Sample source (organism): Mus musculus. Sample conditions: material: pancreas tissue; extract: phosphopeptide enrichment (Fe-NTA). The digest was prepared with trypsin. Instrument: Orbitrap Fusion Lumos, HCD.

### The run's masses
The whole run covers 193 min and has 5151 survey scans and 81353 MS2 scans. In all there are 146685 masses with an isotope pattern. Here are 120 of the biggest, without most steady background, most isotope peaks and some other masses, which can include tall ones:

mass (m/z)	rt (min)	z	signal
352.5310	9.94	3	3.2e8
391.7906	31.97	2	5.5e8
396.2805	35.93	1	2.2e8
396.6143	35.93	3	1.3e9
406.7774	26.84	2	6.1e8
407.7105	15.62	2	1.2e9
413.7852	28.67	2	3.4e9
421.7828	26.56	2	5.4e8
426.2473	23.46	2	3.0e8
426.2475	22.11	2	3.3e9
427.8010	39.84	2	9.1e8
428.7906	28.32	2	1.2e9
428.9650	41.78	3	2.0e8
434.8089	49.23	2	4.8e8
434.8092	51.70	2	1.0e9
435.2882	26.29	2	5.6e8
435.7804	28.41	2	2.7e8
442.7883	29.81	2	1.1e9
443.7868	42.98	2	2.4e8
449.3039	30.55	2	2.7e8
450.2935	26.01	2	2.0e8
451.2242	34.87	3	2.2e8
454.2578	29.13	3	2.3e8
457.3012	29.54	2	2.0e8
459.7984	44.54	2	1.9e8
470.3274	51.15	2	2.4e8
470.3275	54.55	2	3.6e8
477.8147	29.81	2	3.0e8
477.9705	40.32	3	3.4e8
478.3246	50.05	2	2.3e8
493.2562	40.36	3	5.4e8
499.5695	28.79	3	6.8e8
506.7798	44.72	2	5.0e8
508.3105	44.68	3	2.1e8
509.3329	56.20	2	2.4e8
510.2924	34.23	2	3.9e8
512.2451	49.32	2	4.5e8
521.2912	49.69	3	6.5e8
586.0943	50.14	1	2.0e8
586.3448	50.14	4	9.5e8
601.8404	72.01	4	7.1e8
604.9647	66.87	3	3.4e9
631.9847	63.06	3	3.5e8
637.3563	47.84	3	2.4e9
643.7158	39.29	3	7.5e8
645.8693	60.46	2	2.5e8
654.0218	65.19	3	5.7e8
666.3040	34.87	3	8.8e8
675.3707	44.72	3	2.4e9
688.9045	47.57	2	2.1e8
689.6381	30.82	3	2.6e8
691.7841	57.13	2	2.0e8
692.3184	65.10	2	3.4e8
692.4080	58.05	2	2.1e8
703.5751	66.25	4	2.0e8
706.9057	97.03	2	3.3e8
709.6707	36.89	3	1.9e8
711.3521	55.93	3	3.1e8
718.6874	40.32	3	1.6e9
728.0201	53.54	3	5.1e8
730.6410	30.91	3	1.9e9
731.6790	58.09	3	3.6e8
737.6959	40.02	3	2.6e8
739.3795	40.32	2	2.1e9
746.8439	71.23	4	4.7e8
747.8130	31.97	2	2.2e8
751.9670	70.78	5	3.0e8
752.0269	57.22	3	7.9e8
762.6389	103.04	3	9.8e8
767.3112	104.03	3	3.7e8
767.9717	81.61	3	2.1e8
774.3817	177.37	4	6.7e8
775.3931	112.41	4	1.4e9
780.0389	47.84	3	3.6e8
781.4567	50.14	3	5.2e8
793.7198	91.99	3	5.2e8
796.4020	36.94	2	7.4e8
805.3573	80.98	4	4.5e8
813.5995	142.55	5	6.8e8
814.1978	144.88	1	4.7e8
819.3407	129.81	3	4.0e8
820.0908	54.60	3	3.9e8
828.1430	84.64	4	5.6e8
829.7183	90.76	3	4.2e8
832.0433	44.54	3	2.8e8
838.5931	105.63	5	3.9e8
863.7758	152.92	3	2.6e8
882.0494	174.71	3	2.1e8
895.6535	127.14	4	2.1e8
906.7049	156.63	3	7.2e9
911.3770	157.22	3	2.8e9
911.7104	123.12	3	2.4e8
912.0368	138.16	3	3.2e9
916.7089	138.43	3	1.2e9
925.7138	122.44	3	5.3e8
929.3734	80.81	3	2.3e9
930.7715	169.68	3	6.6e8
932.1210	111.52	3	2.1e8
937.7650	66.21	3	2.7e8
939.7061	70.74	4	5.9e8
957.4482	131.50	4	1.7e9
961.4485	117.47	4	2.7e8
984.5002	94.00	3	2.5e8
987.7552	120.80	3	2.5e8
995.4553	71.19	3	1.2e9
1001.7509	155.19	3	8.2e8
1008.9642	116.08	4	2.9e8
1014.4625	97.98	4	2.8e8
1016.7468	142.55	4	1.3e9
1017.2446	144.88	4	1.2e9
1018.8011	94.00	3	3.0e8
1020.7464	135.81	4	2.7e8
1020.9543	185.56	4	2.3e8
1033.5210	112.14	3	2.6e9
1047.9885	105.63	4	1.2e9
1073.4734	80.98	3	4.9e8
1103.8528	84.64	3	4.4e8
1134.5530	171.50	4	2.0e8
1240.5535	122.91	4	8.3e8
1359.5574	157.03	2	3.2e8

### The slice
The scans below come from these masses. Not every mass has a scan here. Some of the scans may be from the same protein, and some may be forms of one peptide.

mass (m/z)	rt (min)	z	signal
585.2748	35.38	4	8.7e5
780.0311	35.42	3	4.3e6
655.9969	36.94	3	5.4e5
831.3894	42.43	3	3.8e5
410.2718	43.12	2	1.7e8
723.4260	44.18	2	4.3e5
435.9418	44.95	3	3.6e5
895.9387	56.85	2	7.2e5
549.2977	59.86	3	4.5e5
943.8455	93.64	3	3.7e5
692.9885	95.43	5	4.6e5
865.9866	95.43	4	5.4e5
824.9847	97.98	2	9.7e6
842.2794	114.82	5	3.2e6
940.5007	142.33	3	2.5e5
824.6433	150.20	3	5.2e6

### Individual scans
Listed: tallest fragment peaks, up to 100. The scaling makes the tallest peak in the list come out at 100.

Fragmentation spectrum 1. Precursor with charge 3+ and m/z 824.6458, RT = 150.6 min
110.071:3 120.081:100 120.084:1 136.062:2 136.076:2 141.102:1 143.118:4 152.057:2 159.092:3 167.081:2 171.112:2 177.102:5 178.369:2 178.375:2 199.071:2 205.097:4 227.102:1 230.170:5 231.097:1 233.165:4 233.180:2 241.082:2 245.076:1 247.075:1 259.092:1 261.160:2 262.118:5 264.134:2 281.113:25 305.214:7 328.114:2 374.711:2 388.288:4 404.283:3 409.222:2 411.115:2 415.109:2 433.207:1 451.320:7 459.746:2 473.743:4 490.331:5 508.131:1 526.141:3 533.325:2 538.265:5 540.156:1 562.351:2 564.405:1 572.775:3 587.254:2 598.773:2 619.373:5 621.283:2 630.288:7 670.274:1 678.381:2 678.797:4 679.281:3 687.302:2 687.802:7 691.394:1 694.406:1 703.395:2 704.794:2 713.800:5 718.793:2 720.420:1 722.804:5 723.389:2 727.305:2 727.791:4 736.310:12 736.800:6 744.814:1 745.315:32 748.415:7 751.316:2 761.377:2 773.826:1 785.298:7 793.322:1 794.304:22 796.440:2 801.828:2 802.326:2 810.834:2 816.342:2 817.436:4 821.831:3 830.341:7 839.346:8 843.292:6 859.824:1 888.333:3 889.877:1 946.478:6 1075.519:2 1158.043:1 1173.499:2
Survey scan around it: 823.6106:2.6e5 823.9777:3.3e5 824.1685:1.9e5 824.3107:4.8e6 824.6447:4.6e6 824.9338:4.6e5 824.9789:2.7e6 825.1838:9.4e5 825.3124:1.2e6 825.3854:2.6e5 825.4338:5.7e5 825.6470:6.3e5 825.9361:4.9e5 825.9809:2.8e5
Labelled peaks: none made
Call: no confident match

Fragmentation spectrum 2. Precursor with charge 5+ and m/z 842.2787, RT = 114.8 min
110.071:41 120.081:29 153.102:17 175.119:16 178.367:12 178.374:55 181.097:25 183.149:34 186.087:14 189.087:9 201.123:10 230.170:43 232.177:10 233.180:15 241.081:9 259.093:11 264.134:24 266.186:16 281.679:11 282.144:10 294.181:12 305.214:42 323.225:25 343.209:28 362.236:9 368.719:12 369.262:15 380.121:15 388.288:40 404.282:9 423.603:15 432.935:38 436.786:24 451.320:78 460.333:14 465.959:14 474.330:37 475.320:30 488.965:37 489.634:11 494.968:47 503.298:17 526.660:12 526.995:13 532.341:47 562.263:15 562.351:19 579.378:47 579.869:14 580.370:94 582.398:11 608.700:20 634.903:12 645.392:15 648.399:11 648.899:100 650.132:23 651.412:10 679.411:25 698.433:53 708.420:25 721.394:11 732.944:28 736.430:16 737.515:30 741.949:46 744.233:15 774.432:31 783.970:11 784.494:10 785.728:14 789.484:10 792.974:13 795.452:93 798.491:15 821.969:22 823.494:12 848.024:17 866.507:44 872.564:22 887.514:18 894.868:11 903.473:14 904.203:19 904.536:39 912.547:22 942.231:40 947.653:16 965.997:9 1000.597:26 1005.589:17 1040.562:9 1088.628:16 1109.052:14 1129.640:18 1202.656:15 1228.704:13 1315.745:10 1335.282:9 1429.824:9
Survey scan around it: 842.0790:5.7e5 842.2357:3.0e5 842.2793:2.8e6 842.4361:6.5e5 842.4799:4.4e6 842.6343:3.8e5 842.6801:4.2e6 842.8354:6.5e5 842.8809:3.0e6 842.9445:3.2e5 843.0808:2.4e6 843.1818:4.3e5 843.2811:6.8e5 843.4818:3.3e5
Labelled peaks:
y1+ +K(+304.21)	451.320
y2+ +Q	579.378
y3+ +E	708.420
y4+ +S	795.452
y6+ +PI	1005.589
y6++	503.298
b1+ +(+304.21)-K(+304.21)	737.515
b1++	369.262
b3+ +PL	947.653
b3++	474.330
b5++ +PD	580.370
b6++ +H	648.899
b6+++	432.935
b7++ +V	698.433
b7+++	465.959
b8++ +S	741.949
b8+++	494.968
b9++ +I	798.491
b10++ +V	848.024
b11++ +E	912.547
b11+++	608.700
b14+++ +PK(+304.21)D	823.494
b15+++ +E	866.507
b16+++ +I	904.203
y2-NH3+	562.351
y2-NH3++	281.679
y7-H3PO4+	1088.628
b8-H2O++	732.944
b9-H2O++	789.484
SI internal	201.123
PTT(+79.97) internal	380.121
PK(+304.21)D internal	645.392
EPK(+304.21)D internal	774.432
PK(+304.21)DEI internal	887.514
PK(+304.21)DEIL internal	1000.597
immonium H	110.071
intact tag	305.214
b16+++ M+1	904.536
Call: (+304.21)-K(+304.21)PLPDHVSIVEPK(+304.21)DEILPTT(+79.97)PISEQK(+304.21) 95%
From: Small ribosomal subunit protein uS3 (Rps3, P62908)

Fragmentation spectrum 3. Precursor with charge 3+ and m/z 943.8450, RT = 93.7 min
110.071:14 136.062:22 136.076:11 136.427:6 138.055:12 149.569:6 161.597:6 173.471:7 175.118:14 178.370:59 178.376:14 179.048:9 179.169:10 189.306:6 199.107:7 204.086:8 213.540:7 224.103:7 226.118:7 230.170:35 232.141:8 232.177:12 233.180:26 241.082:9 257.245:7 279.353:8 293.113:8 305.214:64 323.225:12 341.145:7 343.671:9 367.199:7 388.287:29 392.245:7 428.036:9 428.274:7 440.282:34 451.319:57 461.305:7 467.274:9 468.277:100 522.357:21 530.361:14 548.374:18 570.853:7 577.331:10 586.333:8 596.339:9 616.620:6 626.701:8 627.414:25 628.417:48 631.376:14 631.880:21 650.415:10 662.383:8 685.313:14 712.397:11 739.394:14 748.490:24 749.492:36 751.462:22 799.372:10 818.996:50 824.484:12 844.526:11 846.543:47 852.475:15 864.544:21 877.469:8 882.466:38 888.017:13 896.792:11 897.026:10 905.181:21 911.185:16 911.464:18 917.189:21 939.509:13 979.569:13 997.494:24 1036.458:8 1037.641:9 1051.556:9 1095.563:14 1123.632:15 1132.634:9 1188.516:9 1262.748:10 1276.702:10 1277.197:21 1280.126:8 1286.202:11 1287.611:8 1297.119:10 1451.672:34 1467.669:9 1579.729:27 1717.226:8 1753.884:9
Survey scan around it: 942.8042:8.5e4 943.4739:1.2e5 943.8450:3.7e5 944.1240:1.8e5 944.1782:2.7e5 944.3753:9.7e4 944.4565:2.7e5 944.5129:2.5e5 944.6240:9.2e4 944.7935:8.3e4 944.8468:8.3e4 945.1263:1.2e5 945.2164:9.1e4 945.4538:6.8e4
Labelled peaks:
y1+ +K(+304.21)	451.319
y2+ +A	522.357
y3+ +Q	650.415
y4+ +T	751.462
y5+ +L	864.544
y6+ +D	979.569
y9++ +PQK(+304.21)	818.996
b1+ +(+304.21)-Y	468.277
b4+ +PSS	739.394
b5+ +I	852.475
b6+ +S	939.509
y5-H2O+	846.543
y11-H3PO4++	897.026
y16-H3PO4++	1132.634
b8-H3PO4+	1095.563
a1+	440.282
a5+	824.484
precursor-H3PO4+++	911.185
immonium Y	136.076
intact tag	305.214
Call: (+304.21)-YPSSISSS(+79.97)PQK(+304.21)DLTQAK(+304.21) 85% or (+304.21)-YPSSISS(+79.97)SPQK(+304.21)DLTQAK(+304.21) 10%
From: Ubiquitin-associated protein 2-like (Ubap2l, Q80X50)

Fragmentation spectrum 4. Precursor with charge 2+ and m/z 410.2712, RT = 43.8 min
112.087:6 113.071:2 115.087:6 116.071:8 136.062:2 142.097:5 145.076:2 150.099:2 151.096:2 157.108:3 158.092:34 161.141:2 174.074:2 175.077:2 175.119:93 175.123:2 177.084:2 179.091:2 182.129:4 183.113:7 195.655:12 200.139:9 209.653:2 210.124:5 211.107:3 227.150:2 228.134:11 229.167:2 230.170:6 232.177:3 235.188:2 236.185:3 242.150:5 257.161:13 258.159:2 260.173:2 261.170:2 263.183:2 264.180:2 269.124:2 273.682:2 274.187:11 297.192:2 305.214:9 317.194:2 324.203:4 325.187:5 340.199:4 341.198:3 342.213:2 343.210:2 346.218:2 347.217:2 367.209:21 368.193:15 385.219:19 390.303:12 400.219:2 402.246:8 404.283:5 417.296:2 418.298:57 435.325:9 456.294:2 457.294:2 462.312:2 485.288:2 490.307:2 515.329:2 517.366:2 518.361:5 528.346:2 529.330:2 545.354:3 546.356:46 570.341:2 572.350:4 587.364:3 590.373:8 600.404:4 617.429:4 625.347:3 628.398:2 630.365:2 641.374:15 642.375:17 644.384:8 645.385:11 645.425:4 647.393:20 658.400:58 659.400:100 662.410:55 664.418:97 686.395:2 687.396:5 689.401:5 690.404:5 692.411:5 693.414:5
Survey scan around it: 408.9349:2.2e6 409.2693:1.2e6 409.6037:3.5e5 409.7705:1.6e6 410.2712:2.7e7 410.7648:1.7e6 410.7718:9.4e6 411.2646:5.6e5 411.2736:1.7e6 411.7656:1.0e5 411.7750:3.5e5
Labelled peaks: none made
Call: unidentified

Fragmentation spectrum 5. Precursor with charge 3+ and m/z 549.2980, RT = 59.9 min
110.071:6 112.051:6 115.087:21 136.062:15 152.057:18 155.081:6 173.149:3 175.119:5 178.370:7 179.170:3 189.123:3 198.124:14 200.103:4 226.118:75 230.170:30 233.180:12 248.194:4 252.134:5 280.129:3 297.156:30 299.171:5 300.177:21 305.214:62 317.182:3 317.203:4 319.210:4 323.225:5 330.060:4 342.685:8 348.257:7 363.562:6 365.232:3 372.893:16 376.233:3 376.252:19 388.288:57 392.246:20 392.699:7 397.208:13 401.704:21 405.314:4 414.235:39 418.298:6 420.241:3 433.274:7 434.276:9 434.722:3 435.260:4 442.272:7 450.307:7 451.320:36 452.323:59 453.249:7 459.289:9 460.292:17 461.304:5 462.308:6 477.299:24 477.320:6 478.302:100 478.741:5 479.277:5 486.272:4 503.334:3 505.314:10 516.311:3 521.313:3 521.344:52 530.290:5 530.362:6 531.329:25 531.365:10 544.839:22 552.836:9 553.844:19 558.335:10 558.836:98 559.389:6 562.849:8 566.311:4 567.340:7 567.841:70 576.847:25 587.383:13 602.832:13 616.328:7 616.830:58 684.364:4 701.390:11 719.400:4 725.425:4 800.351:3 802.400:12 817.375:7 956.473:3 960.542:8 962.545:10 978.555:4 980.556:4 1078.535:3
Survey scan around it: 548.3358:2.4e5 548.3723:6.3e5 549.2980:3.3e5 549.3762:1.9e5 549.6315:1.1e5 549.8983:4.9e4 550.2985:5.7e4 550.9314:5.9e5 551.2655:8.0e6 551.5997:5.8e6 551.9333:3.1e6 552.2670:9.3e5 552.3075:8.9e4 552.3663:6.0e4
Labelled peaks:
y2+ +AV	189.123
y3+ +Q	317.182
y4+ +P	414.235
b1+ +(+304.21)-S	392.246
b2+ +S	479.277
b5+ +S(+79.97)PG	800.351
b6++ +K(+304.21)	616.830
y3-H2O+	299.171
y4-NH3+	397.208
b6-H3PO4++	567.841
intact tag	305.214
Call: (+304.21)-SSS(+79.97)PGK(+304.21)PQAV 65% or other 35%
From: AF4/FMR2 family member 4 (Aff4, Q9ESC8), if the peptide is right

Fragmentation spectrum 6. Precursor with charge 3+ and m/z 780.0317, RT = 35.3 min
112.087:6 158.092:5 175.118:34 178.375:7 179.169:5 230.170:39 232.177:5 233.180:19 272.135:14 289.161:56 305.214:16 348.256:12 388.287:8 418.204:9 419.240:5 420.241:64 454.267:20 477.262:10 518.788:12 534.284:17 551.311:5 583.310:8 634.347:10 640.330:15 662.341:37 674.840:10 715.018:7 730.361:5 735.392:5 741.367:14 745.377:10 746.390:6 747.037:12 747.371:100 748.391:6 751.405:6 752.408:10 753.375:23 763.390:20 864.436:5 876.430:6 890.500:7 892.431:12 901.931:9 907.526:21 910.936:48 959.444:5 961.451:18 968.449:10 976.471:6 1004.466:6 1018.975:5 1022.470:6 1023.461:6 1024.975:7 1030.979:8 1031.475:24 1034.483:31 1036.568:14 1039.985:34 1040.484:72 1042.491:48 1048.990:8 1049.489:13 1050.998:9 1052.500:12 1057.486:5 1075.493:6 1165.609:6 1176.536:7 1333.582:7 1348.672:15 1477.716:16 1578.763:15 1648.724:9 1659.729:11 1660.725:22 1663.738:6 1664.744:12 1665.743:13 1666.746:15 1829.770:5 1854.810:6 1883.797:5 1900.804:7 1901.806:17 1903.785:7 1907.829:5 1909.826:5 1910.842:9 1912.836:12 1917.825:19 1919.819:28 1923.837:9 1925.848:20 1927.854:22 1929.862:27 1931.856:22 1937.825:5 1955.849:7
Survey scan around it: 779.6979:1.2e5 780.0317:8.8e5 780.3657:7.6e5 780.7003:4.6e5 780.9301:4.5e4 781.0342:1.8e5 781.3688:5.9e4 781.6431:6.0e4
Labelled peaks:
y1+ +R	175.118
y2+ +N	289.161
y3+ +E	418.204
y5+ +GK(+304.21)	907.526
y5++	454.267
y6+ +E	1036.568
y6++	518.788
y7+ +E	1165.609
y7++	583.310
y8++ +N	640.330
b1+ +(+304.21)-D	420.241
b2+ +G	477.262
b3+ +G	534.284
b4+ +Q	662.341
b5+ +T	763.390
b6+ +E	892.431
y1-NH3+	158.092
y2-NH3+	272.135
y5-NH3+	890.500
y9-H3PO4+	1348.672
y9-H3PO4++	674.840
y10-H3PO4+	1477.716
y11-H3PO4+	1578.763
y11-NH3+	1659.729
y14-NH3+	1901.806
y14-H3PO4++	910.936
b5-H2O+	745.377
b7-H3PO4+	961.451
b8-H3PO4+	1075.493
b10-H3PO4+	1333.582
b13-H3PO4++	976.471
a4+	634.347
a5+	735.392
a6+	864.436
precursor-H3PO4+++	747.371
immonium R-NH3	112.087
intact tag	305.214
y11-NH3+ M+1	1660.725
Call: (+304.21)-DGGQTES(+79.97)NEEGK(+304.21)ENR 99%
From: Ubiquitin-associated protein 2-like (Ubap2l, Q80X50)

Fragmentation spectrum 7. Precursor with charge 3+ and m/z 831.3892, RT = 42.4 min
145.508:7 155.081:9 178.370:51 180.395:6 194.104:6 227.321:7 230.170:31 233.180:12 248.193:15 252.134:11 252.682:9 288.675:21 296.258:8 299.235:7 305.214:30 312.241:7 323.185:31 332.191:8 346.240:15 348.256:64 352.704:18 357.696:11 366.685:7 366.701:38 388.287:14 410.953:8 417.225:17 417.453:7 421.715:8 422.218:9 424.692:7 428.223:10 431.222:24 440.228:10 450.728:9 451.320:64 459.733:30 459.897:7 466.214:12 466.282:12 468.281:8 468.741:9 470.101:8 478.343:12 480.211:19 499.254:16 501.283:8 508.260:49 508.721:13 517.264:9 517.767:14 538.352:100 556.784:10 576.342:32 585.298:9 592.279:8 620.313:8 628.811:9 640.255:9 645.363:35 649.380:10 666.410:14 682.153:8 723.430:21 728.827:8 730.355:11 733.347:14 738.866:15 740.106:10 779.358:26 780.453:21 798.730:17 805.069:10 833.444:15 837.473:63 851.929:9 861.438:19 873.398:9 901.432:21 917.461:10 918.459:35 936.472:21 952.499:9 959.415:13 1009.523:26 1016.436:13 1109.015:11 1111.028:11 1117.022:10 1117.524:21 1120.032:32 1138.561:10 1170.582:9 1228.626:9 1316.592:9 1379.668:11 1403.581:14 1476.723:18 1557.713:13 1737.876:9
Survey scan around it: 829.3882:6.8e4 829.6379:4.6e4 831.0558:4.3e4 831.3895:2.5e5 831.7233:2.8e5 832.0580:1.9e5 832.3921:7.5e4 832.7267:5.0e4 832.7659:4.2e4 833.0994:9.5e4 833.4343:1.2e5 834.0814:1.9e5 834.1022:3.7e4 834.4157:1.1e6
Labelled peaks:
y1+ +K(+304.21)	451.320
y2+ +S	538.352
y3+ +Q	666.410
y4+ +G	723.430
y5+ +G	780.453
y6+ +G	837.473
y7+ +D	952.499
y8+ +G	1009.523
y9+ +E	1138.561
y12+ +PGS	1379.668
y13+ +P	1476.723
y13++	738.866
b2+ +(+304.21)-RD	576.342
b2++	288.675
b5+ +S(+79.97)SE	959.415
b5++	480.211
b6+ +G	1016.436
b6++	508.721
y3-NH3+	649.380
y13-NH3++	730.355
b3-H3PO4+	645.363
b3-H3PO4++	323.185
b4-H3PO4++	366.701
b5-H3PO4+	861.438
b5-H3PO4++	431.222
b6-H3PO4+	918.459
b6-H3PO4++	459.733
b7-H3PO4++	508.260
b8-H3PO4++	556.784
b9-H3PO4++	585.298
b10-H3PO4++	628.811
b13-H3PO4+	1557.713
b13-H3PO4++	779.358
precursor-H3PO4+++	798.730
GP internal	155.081
GPP internal	252.134
intact tag	305.214
Call: (+304.21)-RDS(+79.97)SEGPPGSEGDGGGQSK(+304.21) 80% or (+304.21)-RDSS(+79.97)EGPPGSEGDGGGQSK(+304.21) 20%
From: SNF-related serine/threonine-protein kinase (Snrk, Q8VDU5)

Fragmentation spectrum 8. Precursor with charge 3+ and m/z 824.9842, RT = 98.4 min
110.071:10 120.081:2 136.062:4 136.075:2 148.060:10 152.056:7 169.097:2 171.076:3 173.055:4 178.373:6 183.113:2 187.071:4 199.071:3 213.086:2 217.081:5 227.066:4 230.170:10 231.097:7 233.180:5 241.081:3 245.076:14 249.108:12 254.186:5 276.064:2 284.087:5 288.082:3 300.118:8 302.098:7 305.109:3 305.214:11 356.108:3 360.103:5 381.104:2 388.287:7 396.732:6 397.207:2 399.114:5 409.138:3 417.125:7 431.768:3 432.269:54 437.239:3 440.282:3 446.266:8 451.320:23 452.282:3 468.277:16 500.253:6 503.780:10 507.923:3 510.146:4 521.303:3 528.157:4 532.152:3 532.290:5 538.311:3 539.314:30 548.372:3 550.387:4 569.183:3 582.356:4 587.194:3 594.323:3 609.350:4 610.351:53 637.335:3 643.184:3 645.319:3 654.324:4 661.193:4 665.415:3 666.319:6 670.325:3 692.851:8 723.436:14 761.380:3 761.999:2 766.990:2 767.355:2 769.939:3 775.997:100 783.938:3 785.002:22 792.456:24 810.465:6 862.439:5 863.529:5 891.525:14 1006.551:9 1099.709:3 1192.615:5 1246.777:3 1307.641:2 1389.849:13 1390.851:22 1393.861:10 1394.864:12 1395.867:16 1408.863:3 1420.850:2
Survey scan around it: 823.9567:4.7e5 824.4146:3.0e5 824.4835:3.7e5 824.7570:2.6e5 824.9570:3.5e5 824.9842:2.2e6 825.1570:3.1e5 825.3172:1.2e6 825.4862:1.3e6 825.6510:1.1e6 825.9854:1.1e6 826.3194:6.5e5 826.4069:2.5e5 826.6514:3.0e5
Labelled peaks: none made
Call: not identified

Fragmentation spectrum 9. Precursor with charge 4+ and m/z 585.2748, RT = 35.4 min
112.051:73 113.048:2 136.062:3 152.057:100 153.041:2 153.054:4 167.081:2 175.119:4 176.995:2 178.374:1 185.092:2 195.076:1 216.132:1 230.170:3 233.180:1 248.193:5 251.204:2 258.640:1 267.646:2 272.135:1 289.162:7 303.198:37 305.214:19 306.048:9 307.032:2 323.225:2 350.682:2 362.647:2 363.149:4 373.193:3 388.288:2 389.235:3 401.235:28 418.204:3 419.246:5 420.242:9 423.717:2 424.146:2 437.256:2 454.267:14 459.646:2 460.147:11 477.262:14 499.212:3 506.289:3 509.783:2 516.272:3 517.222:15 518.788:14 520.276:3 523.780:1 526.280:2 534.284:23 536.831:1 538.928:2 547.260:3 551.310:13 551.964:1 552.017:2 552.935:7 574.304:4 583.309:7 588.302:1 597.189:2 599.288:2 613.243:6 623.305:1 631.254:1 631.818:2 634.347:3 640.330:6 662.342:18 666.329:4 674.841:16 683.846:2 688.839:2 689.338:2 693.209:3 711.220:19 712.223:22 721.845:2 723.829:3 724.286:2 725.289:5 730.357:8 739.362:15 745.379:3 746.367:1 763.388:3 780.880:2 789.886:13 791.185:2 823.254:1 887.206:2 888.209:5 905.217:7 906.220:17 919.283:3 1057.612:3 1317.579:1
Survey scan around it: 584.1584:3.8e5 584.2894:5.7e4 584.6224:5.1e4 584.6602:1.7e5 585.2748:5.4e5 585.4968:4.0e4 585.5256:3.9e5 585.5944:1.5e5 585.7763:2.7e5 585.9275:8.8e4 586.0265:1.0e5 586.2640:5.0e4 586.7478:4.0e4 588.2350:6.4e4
The same neutral mass as scan 6, in a different charge state and at about the same time. The peaks in common include scan 6's b5+, y1+, y2+, y3+, y5++, y6++, y7++ and y8++.
Labelled peaks:
y1+ +R	175.119
y2+ +N	289.162
y3+ +E	418.204
y5++ +GK(+304.21)	454.267
y6++ +E	518.788
y7++ +E	583.309
y8++ +N	640.330
y9++ +S(+79.97)	723.829
b1+ +(+304.21)-D	420.242
b2+ +G	477.262
b3+ +G	534.284
b4+ +Q	662.342
b5+ +T	763.388
y2-NH3+	272.135
y6-H2O++	509.783
y7-H2O++	574.304
y8-NH3++	631.818
y9-H3PO4++	674.841
y10-H3PO4++	739.362
y11-H3PO4++	789.886
b3-H2O+	516.272
b5-H2O+	745.379
b5-NH3+	746.367
a3+	506.289
a4+	634.347
intact tag	305.214
Call: (+304.21)-DGGQTES(+79.97)NEEGK(+304.21)ENR 99%
From: Ubiquitin-associated protein 2-like (Ubap2l, Q80X50)

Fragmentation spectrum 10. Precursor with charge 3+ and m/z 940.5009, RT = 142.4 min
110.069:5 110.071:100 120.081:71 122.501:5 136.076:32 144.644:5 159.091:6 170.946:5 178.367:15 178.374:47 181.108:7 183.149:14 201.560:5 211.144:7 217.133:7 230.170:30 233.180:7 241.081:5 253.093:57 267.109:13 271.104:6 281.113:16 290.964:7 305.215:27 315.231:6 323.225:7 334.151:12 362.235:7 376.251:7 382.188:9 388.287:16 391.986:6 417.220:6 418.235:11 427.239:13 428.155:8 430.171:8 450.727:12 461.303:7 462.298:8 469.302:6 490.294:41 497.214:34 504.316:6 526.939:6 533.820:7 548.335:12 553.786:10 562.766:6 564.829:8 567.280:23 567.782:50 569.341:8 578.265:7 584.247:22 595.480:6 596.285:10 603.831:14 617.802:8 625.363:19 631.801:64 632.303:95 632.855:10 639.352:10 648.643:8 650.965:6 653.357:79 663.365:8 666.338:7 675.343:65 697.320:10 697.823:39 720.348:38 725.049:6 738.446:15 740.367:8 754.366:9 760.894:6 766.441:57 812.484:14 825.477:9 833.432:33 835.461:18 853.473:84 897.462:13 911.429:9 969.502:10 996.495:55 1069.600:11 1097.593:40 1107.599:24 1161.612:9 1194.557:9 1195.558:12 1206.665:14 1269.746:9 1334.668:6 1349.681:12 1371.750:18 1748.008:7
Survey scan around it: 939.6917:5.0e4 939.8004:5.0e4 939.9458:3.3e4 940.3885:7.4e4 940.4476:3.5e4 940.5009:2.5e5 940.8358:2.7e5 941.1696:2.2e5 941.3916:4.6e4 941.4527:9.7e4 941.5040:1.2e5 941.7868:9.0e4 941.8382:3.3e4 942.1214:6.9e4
Labelled peaks:
y4+	812.484
y7+ +YAD	1161.612
y9+ +PI	1371.750
b1+ +(+304.21)-G	362.235
b2+ +Q	490.294
b3+ +Y	653.357
b4+ +I	766.441
b5+ +S	853.473
b7+ +PF	1097.593
b9+ +HD	1349.681
b9++	675.343
b5-H2O+	835.461
b9-H2O++	666.338
a2+	462.298
a3+	625.363
a4+	738.446
a5+	825.477
a7+	1069.600
PFH internal	382.188
PFHD internal	497.214
PFHDV internal	596.285
DK(+304.21)D internal	663.365
immonium H	110.071
immonium F	120.081
immonium Y	136.076
intact tag	305.215
Call: (+304.21)-GQYISPFHDVPIYADK(+304.21)DVF 98%
From: Inorganic pyrophosphatase (Ppa1, Q9D819)

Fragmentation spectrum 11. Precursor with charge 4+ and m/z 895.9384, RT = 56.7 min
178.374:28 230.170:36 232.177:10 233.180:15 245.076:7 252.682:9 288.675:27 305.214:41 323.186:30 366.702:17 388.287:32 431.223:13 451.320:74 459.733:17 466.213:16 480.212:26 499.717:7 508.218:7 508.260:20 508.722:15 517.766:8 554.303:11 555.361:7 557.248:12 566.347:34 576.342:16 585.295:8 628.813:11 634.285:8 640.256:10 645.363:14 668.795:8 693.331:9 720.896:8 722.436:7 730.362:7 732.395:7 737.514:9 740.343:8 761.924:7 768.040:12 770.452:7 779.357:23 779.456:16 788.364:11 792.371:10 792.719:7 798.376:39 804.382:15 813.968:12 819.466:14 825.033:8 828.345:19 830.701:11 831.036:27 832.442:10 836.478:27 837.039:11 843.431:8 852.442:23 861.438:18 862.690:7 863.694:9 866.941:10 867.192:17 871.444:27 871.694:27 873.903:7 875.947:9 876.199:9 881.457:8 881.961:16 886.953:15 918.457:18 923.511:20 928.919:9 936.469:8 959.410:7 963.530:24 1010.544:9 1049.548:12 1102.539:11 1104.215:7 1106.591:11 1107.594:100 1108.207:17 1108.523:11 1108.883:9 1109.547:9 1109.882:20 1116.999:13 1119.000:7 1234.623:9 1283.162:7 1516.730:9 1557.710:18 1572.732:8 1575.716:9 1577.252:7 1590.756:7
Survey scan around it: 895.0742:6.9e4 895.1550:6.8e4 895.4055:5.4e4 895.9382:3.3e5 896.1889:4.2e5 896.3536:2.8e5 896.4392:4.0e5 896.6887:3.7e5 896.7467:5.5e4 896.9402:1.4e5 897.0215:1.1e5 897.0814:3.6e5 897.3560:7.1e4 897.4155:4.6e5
Labelled peaks:
y1+ +K(+304.21)	451.320
y2+ +D	566.347
y4+ +GV	722.436
y5+ +G	779.456
y6+ +G	836.478
y7+ +S	923.511
y8+ +S	1010.544
y9+ +P	1107.594
y9++	554.303
y10++ +K(+304.21)	770.452
y11++ +S	813.968
y15++	963.530
y17++ +GD	1049.548
y21++	1234.623
y22++ +P	1283.162
b2+ +(+304.21)-RD	576.342
b2++	288.675
b5+ +S(+79.97)SE	959.410
b5++	480.212
b6++ +G	508.722
b7++ +P	557.248
b9++ +PG	634.285
b13++	828.345
b3-H3PO4+	645.363
b3-H3PO4++	323.186
b4-H3PO4+	732.395
b4-H3PO4++	366.702
b5-H3PO4+	861.438
b5-H3PO4++	431.223
b6-H3PO4+	918.457
b6-H3PO4++	459.733
b6-H2O++	499.717
b7-H3PO4++	508.260
b9-H3PO4++	585.295
b10-H3PO4++	628.813
b10-H2O++	668.795
b11-H3PO4++	693.331
b13-H3PO4+	1557.710
b13-H3PO4++	779.357
b17-H3PO4++	928.919
b27-H3PO4++	1516.730
precursor-H3PO4++++	871.444
intact tag	305.214
precursor-H3PO4++++ M+1	871.694
Call: (+304.21)-RDS(+79.97)SEGPPGSEGDGGGQSK(+304.21)PSSGGGVDK(+304.21) 95% or (+304.21)-RDSS(+79.97)EGPPGSEGDGGGQSK(+304.21)PSSGGGVDK(+304.21) 5%
From: SNF-related serine/threonine-protein kinase (Snrk, Q8VDU5)

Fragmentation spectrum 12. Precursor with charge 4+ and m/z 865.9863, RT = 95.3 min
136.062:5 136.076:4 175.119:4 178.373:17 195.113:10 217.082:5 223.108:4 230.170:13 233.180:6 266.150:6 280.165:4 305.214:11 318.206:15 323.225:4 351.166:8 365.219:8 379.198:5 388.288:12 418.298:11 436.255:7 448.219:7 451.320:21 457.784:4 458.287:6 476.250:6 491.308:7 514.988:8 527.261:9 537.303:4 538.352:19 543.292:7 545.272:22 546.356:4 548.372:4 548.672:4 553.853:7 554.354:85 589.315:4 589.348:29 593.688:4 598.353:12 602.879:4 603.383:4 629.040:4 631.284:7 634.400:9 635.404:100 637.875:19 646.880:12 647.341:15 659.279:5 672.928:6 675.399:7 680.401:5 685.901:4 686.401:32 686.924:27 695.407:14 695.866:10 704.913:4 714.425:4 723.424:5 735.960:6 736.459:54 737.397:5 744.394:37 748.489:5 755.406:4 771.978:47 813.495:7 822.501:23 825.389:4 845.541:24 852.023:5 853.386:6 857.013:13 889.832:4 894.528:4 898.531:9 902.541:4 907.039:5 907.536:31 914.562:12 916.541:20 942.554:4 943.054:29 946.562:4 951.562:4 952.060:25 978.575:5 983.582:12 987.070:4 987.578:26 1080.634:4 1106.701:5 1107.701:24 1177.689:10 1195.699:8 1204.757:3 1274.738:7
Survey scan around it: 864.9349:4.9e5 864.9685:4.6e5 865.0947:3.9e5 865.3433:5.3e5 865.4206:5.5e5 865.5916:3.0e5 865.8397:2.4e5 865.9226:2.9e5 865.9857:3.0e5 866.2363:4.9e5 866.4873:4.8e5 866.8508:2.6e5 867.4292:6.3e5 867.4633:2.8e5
Labelled peaks:
y1+ +K(+304.21)	451.320
y2+ +S	538.352
y3+ +P	635.404
y3++	318.206
y4+ +L	748.489
y5+ +P	845.541
y9++	647.341
y10++ +P	695.866
y11++ +P	744.394
b1+ +(+304.21)-L	418.298
b2+ +Q	546.356
b3+ +E	675.399
b4+ +K(+304.21)	1107.701
b4++	554.354
b5+ +P	1204.757
b5++	602.879
b7++ +PA	686.924
b8++ +V	736.459
b9++ +A	771.978
b10++ +T	822.501
b12++ +ST	916.541
b13++ +A	952.060
b14++ +A	987.578
y6-H3PO4+	914.562
y6-H3PO4++	457.784
y9-H3PO4+	1195.699
y9-H3PO4++	598.353
y10-H3PO4++	646.880
y11-H3PO4++	695.407
b10-H2O++	813.495
b11-H2O++	857.013
b12-H2O++	907.536
b13-H2O++	943.054
b14-H2O++	978.575
PP internal	195.113
PPA internal	266.150
PPAV internal	365.219
PPPS internal	379.198
PPAVA internal	436.255
PPPPS internal	476.250
PPAVAT internal	537.303
PPSS(+79.97)PL internal	659.279
intact tag	305.214
b5++ M+1	603.383
Call: (+304.21)-LQEK(+304.21)PPAVATSTAAPPPPSS(+79.97)PLPSK(+304.21) 98%
From: Ubiquitin-associated protein 2-like (Ubap2l, Q80X50)

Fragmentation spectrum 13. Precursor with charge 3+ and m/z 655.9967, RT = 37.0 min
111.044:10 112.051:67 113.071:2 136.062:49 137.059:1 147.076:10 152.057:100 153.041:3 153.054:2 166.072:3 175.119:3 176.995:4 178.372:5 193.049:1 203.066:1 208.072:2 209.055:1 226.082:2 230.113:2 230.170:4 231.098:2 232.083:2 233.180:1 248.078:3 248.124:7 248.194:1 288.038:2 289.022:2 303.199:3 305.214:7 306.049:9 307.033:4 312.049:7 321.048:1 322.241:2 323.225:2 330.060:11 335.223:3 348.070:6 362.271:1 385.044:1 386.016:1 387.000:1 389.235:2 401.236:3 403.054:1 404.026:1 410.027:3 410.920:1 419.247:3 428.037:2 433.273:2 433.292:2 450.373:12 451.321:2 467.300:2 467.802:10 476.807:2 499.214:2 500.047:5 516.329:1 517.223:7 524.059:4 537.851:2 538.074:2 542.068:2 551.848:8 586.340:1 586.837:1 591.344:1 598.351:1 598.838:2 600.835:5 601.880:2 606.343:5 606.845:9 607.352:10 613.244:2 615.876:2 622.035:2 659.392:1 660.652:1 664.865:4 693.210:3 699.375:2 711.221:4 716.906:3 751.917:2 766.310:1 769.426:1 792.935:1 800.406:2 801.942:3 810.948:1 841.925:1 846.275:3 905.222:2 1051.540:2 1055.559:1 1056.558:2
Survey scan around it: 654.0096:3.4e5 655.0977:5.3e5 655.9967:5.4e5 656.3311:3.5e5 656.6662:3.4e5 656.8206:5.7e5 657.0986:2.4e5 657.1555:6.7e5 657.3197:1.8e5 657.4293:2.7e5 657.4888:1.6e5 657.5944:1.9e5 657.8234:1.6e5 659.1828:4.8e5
Labelled peaks:
y1+ +Q	147.076
y2+ +T	248.124
b1+ +(+304.21)-Q	433.273
b2++ +K(+304.21)	433.292
b5++ +S(+79.97)PA	600.835
b6++ +Q	664.865
y2-H2O+	230.113
y2-NH3+	231.098
b3-H3PO4++	467.802
b4-H3PO4++	516.329
b5-H3PO4++	551.848
b6-H3PO4++	615.876
b7-H3PO4++	659.392
b7-H2O++	699.375
b8-H3PO4++	716.906
b9-H2O++	800.406
b10-H3PO4++	810.948
intact tag	305.214
Call: (+304.21)-QK(+304.21)S(+79.97)PAQSDSTTQ 90%
From: AF4/FMR2 family member 4 (Aff4, Q9ESC8)

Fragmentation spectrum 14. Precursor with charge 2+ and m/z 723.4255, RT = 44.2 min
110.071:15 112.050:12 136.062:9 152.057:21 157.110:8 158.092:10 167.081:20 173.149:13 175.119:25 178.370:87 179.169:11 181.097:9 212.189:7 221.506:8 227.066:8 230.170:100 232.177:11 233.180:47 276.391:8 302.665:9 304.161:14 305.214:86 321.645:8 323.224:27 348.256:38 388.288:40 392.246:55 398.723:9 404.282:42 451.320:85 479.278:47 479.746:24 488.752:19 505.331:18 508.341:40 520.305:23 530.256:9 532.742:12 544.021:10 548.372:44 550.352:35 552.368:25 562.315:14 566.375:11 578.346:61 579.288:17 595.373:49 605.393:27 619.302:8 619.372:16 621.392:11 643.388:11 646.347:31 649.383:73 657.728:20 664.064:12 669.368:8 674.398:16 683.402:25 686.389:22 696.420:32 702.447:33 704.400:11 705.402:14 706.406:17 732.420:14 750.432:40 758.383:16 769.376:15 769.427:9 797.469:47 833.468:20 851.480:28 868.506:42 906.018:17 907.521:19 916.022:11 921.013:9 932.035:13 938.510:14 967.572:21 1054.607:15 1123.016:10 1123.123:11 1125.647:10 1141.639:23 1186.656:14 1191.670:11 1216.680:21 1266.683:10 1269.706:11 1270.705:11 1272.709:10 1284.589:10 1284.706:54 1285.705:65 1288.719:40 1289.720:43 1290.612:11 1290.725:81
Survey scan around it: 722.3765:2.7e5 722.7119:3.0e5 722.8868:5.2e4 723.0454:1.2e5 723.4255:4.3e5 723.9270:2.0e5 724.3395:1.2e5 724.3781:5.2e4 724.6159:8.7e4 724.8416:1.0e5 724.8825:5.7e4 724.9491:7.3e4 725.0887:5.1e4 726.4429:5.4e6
Labelled peaks:
y1+ +K(+304.21)	451.320
y2+ +G	508.341
y3+ +S	595.373
y4+ +T	696.420
y5+ +T	797.469
y6+ +A	868.506
y7+ +V	967.572
y8+ +S	1054.607
b1+ +(+304.21)-S	392.246
b2+ +S	479.278
b3+ +V	578.346
b4+ +A	649.383
b5+ +T	750.432
b6+ +T	851.480
b7+ +S	938.510
b5-H2O+	732.420
b6-H2O+	833.468
a3+	550.352
a4+	621.392
intact tag	305.214
Call: (+304.21)-SSVATTSGK(+304.21) 99%
From: Ubiquitin-associated protein 2-like (Ubap2l, Q80X50)

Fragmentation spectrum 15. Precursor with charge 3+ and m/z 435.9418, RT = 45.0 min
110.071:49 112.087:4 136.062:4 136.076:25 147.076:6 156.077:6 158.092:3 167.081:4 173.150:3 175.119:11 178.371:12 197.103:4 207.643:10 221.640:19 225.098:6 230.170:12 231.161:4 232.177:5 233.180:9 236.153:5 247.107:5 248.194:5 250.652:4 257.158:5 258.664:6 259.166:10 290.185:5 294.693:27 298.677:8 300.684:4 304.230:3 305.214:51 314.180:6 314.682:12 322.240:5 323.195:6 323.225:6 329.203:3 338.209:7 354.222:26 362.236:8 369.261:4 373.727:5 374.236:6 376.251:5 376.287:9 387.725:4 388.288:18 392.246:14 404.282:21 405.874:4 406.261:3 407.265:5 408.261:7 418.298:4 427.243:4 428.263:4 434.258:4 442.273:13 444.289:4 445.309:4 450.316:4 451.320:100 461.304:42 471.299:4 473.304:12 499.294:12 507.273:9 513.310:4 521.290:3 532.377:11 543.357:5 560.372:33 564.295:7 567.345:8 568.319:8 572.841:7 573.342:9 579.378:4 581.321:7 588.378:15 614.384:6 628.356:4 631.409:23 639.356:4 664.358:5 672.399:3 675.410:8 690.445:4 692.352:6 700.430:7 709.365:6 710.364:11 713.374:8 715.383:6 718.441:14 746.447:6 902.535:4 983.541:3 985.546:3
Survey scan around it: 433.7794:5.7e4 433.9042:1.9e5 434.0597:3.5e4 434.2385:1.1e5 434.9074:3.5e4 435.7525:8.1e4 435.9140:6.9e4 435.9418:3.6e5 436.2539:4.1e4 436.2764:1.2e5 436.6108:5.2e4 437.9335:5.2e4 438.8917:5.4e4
Labelled peaks:
y1+ +K(+304.21)	451.320
y2+ +H	588.378
y2++	294.693
y3+ +S	675.410
y3++	338.209
y4+ +A	746.447
y4++	373.727
y6+ +GV	902.535
b1+ +(+304.21)-V	404.282
b2+ +G	461.304
b3+ +V	560.372
b4+ +A	631.409
b5+ +S	718.441
y3-H2O++	329.203
b5-H2O+	700.430
a1+	376.287
a3+	532.377
a5+	690.445
immonium H	110.071
intact tag	305.214
Call: (+304.21)-VGVASHK(+304.21) 99%
From: Protein S100-A8 (S100a8, P27005)

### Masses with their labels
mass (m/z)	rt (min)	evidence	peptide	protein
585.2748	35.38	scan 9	(+304.21)-DGGQTES(+79.97)NEEGK(+304.21)ENR	Ubap2l
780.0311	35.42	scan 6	(+304.21)-DGGQTES(+79.97)NEEGK(+304.21)ENR	Ubap2l
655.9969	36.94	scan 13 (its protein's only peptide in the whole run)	(+304.21)-QK(+304.21)S(+79.97)PAQSDSTTQ	Aff4 (rests on one peptide)
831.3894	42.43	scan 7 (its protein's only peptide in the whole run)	(+304.21)-RDS(+79.97)SEGPPGSEGDGGGQSK(+304.21) (site uncertain)	Snrk (rests on one peptide)
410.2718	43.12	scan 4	unknown	-
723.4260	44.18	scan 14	(+304.21)-SSVATTSGK(+304.21)	Ubap2l
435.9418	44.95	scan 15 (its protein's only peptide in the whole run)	(+304.21)-VGVASHK(+304.21)	S100a8 (rests on one peptide)
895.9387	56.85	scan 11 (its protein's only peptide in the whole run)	(+304.21)-RDS(+79.97)SEGPPGSEGDGGGQSK(+304.21)PSSGGGVDK(+304.21) (site uncertain)	Snrk (rests on one peptide)
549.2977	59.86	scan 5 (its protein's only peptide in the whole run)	(+304.21)-SSS(+79.97)PGK(+304.21)PQAV (uncertain)	Aff4, if the peptide is right (rests on one peptide)
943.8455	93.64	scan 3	(+304.21)-YPSSISSS(+79.97)PQK(+304.21)DLTQAK(+304.21) (site uncertain)	Ubap2l
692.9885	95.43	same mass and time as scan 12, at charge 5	(+304.21)-LQEK(+304.21)PPAVATSTAAPPPPSS(+79.97)PLPSK(+304.21)	Ubap2l
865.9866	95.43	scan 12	(+304.21)-LQEK(+304.21)PPAVATSTAAPPPPSS(+79.97)PLPSK(+304.21)	Ubap2l
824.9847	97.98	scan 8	unknown	-
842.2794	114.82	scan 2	(+304.21)-K(+304.21)PLPDHVSIVEPK(+304.21)DEILPTT(+79.97)PISEQK(+304.21)	Rps3
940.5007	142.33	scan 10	(+304.21)-GQYISPFHDVPIYADK(+304.21)DVF	Ppa1
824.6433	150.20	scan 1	unknown	-

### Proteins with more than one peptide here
- Scans 3, 6, 9, 12 and 14: 4 peptides of Ubiquitin-associated protein 2-like (Ubap2l, Q80X50). These scans cover residues 110-124, 455-479, 622-638 and 798-806 of its 1107 residues.
- Scans 7 and 11: 2 peptides of SNF-related serine/threonine-protein kinase (Snrk, Q8VDU5). These scans cover residues 567-594 of its 748 residues.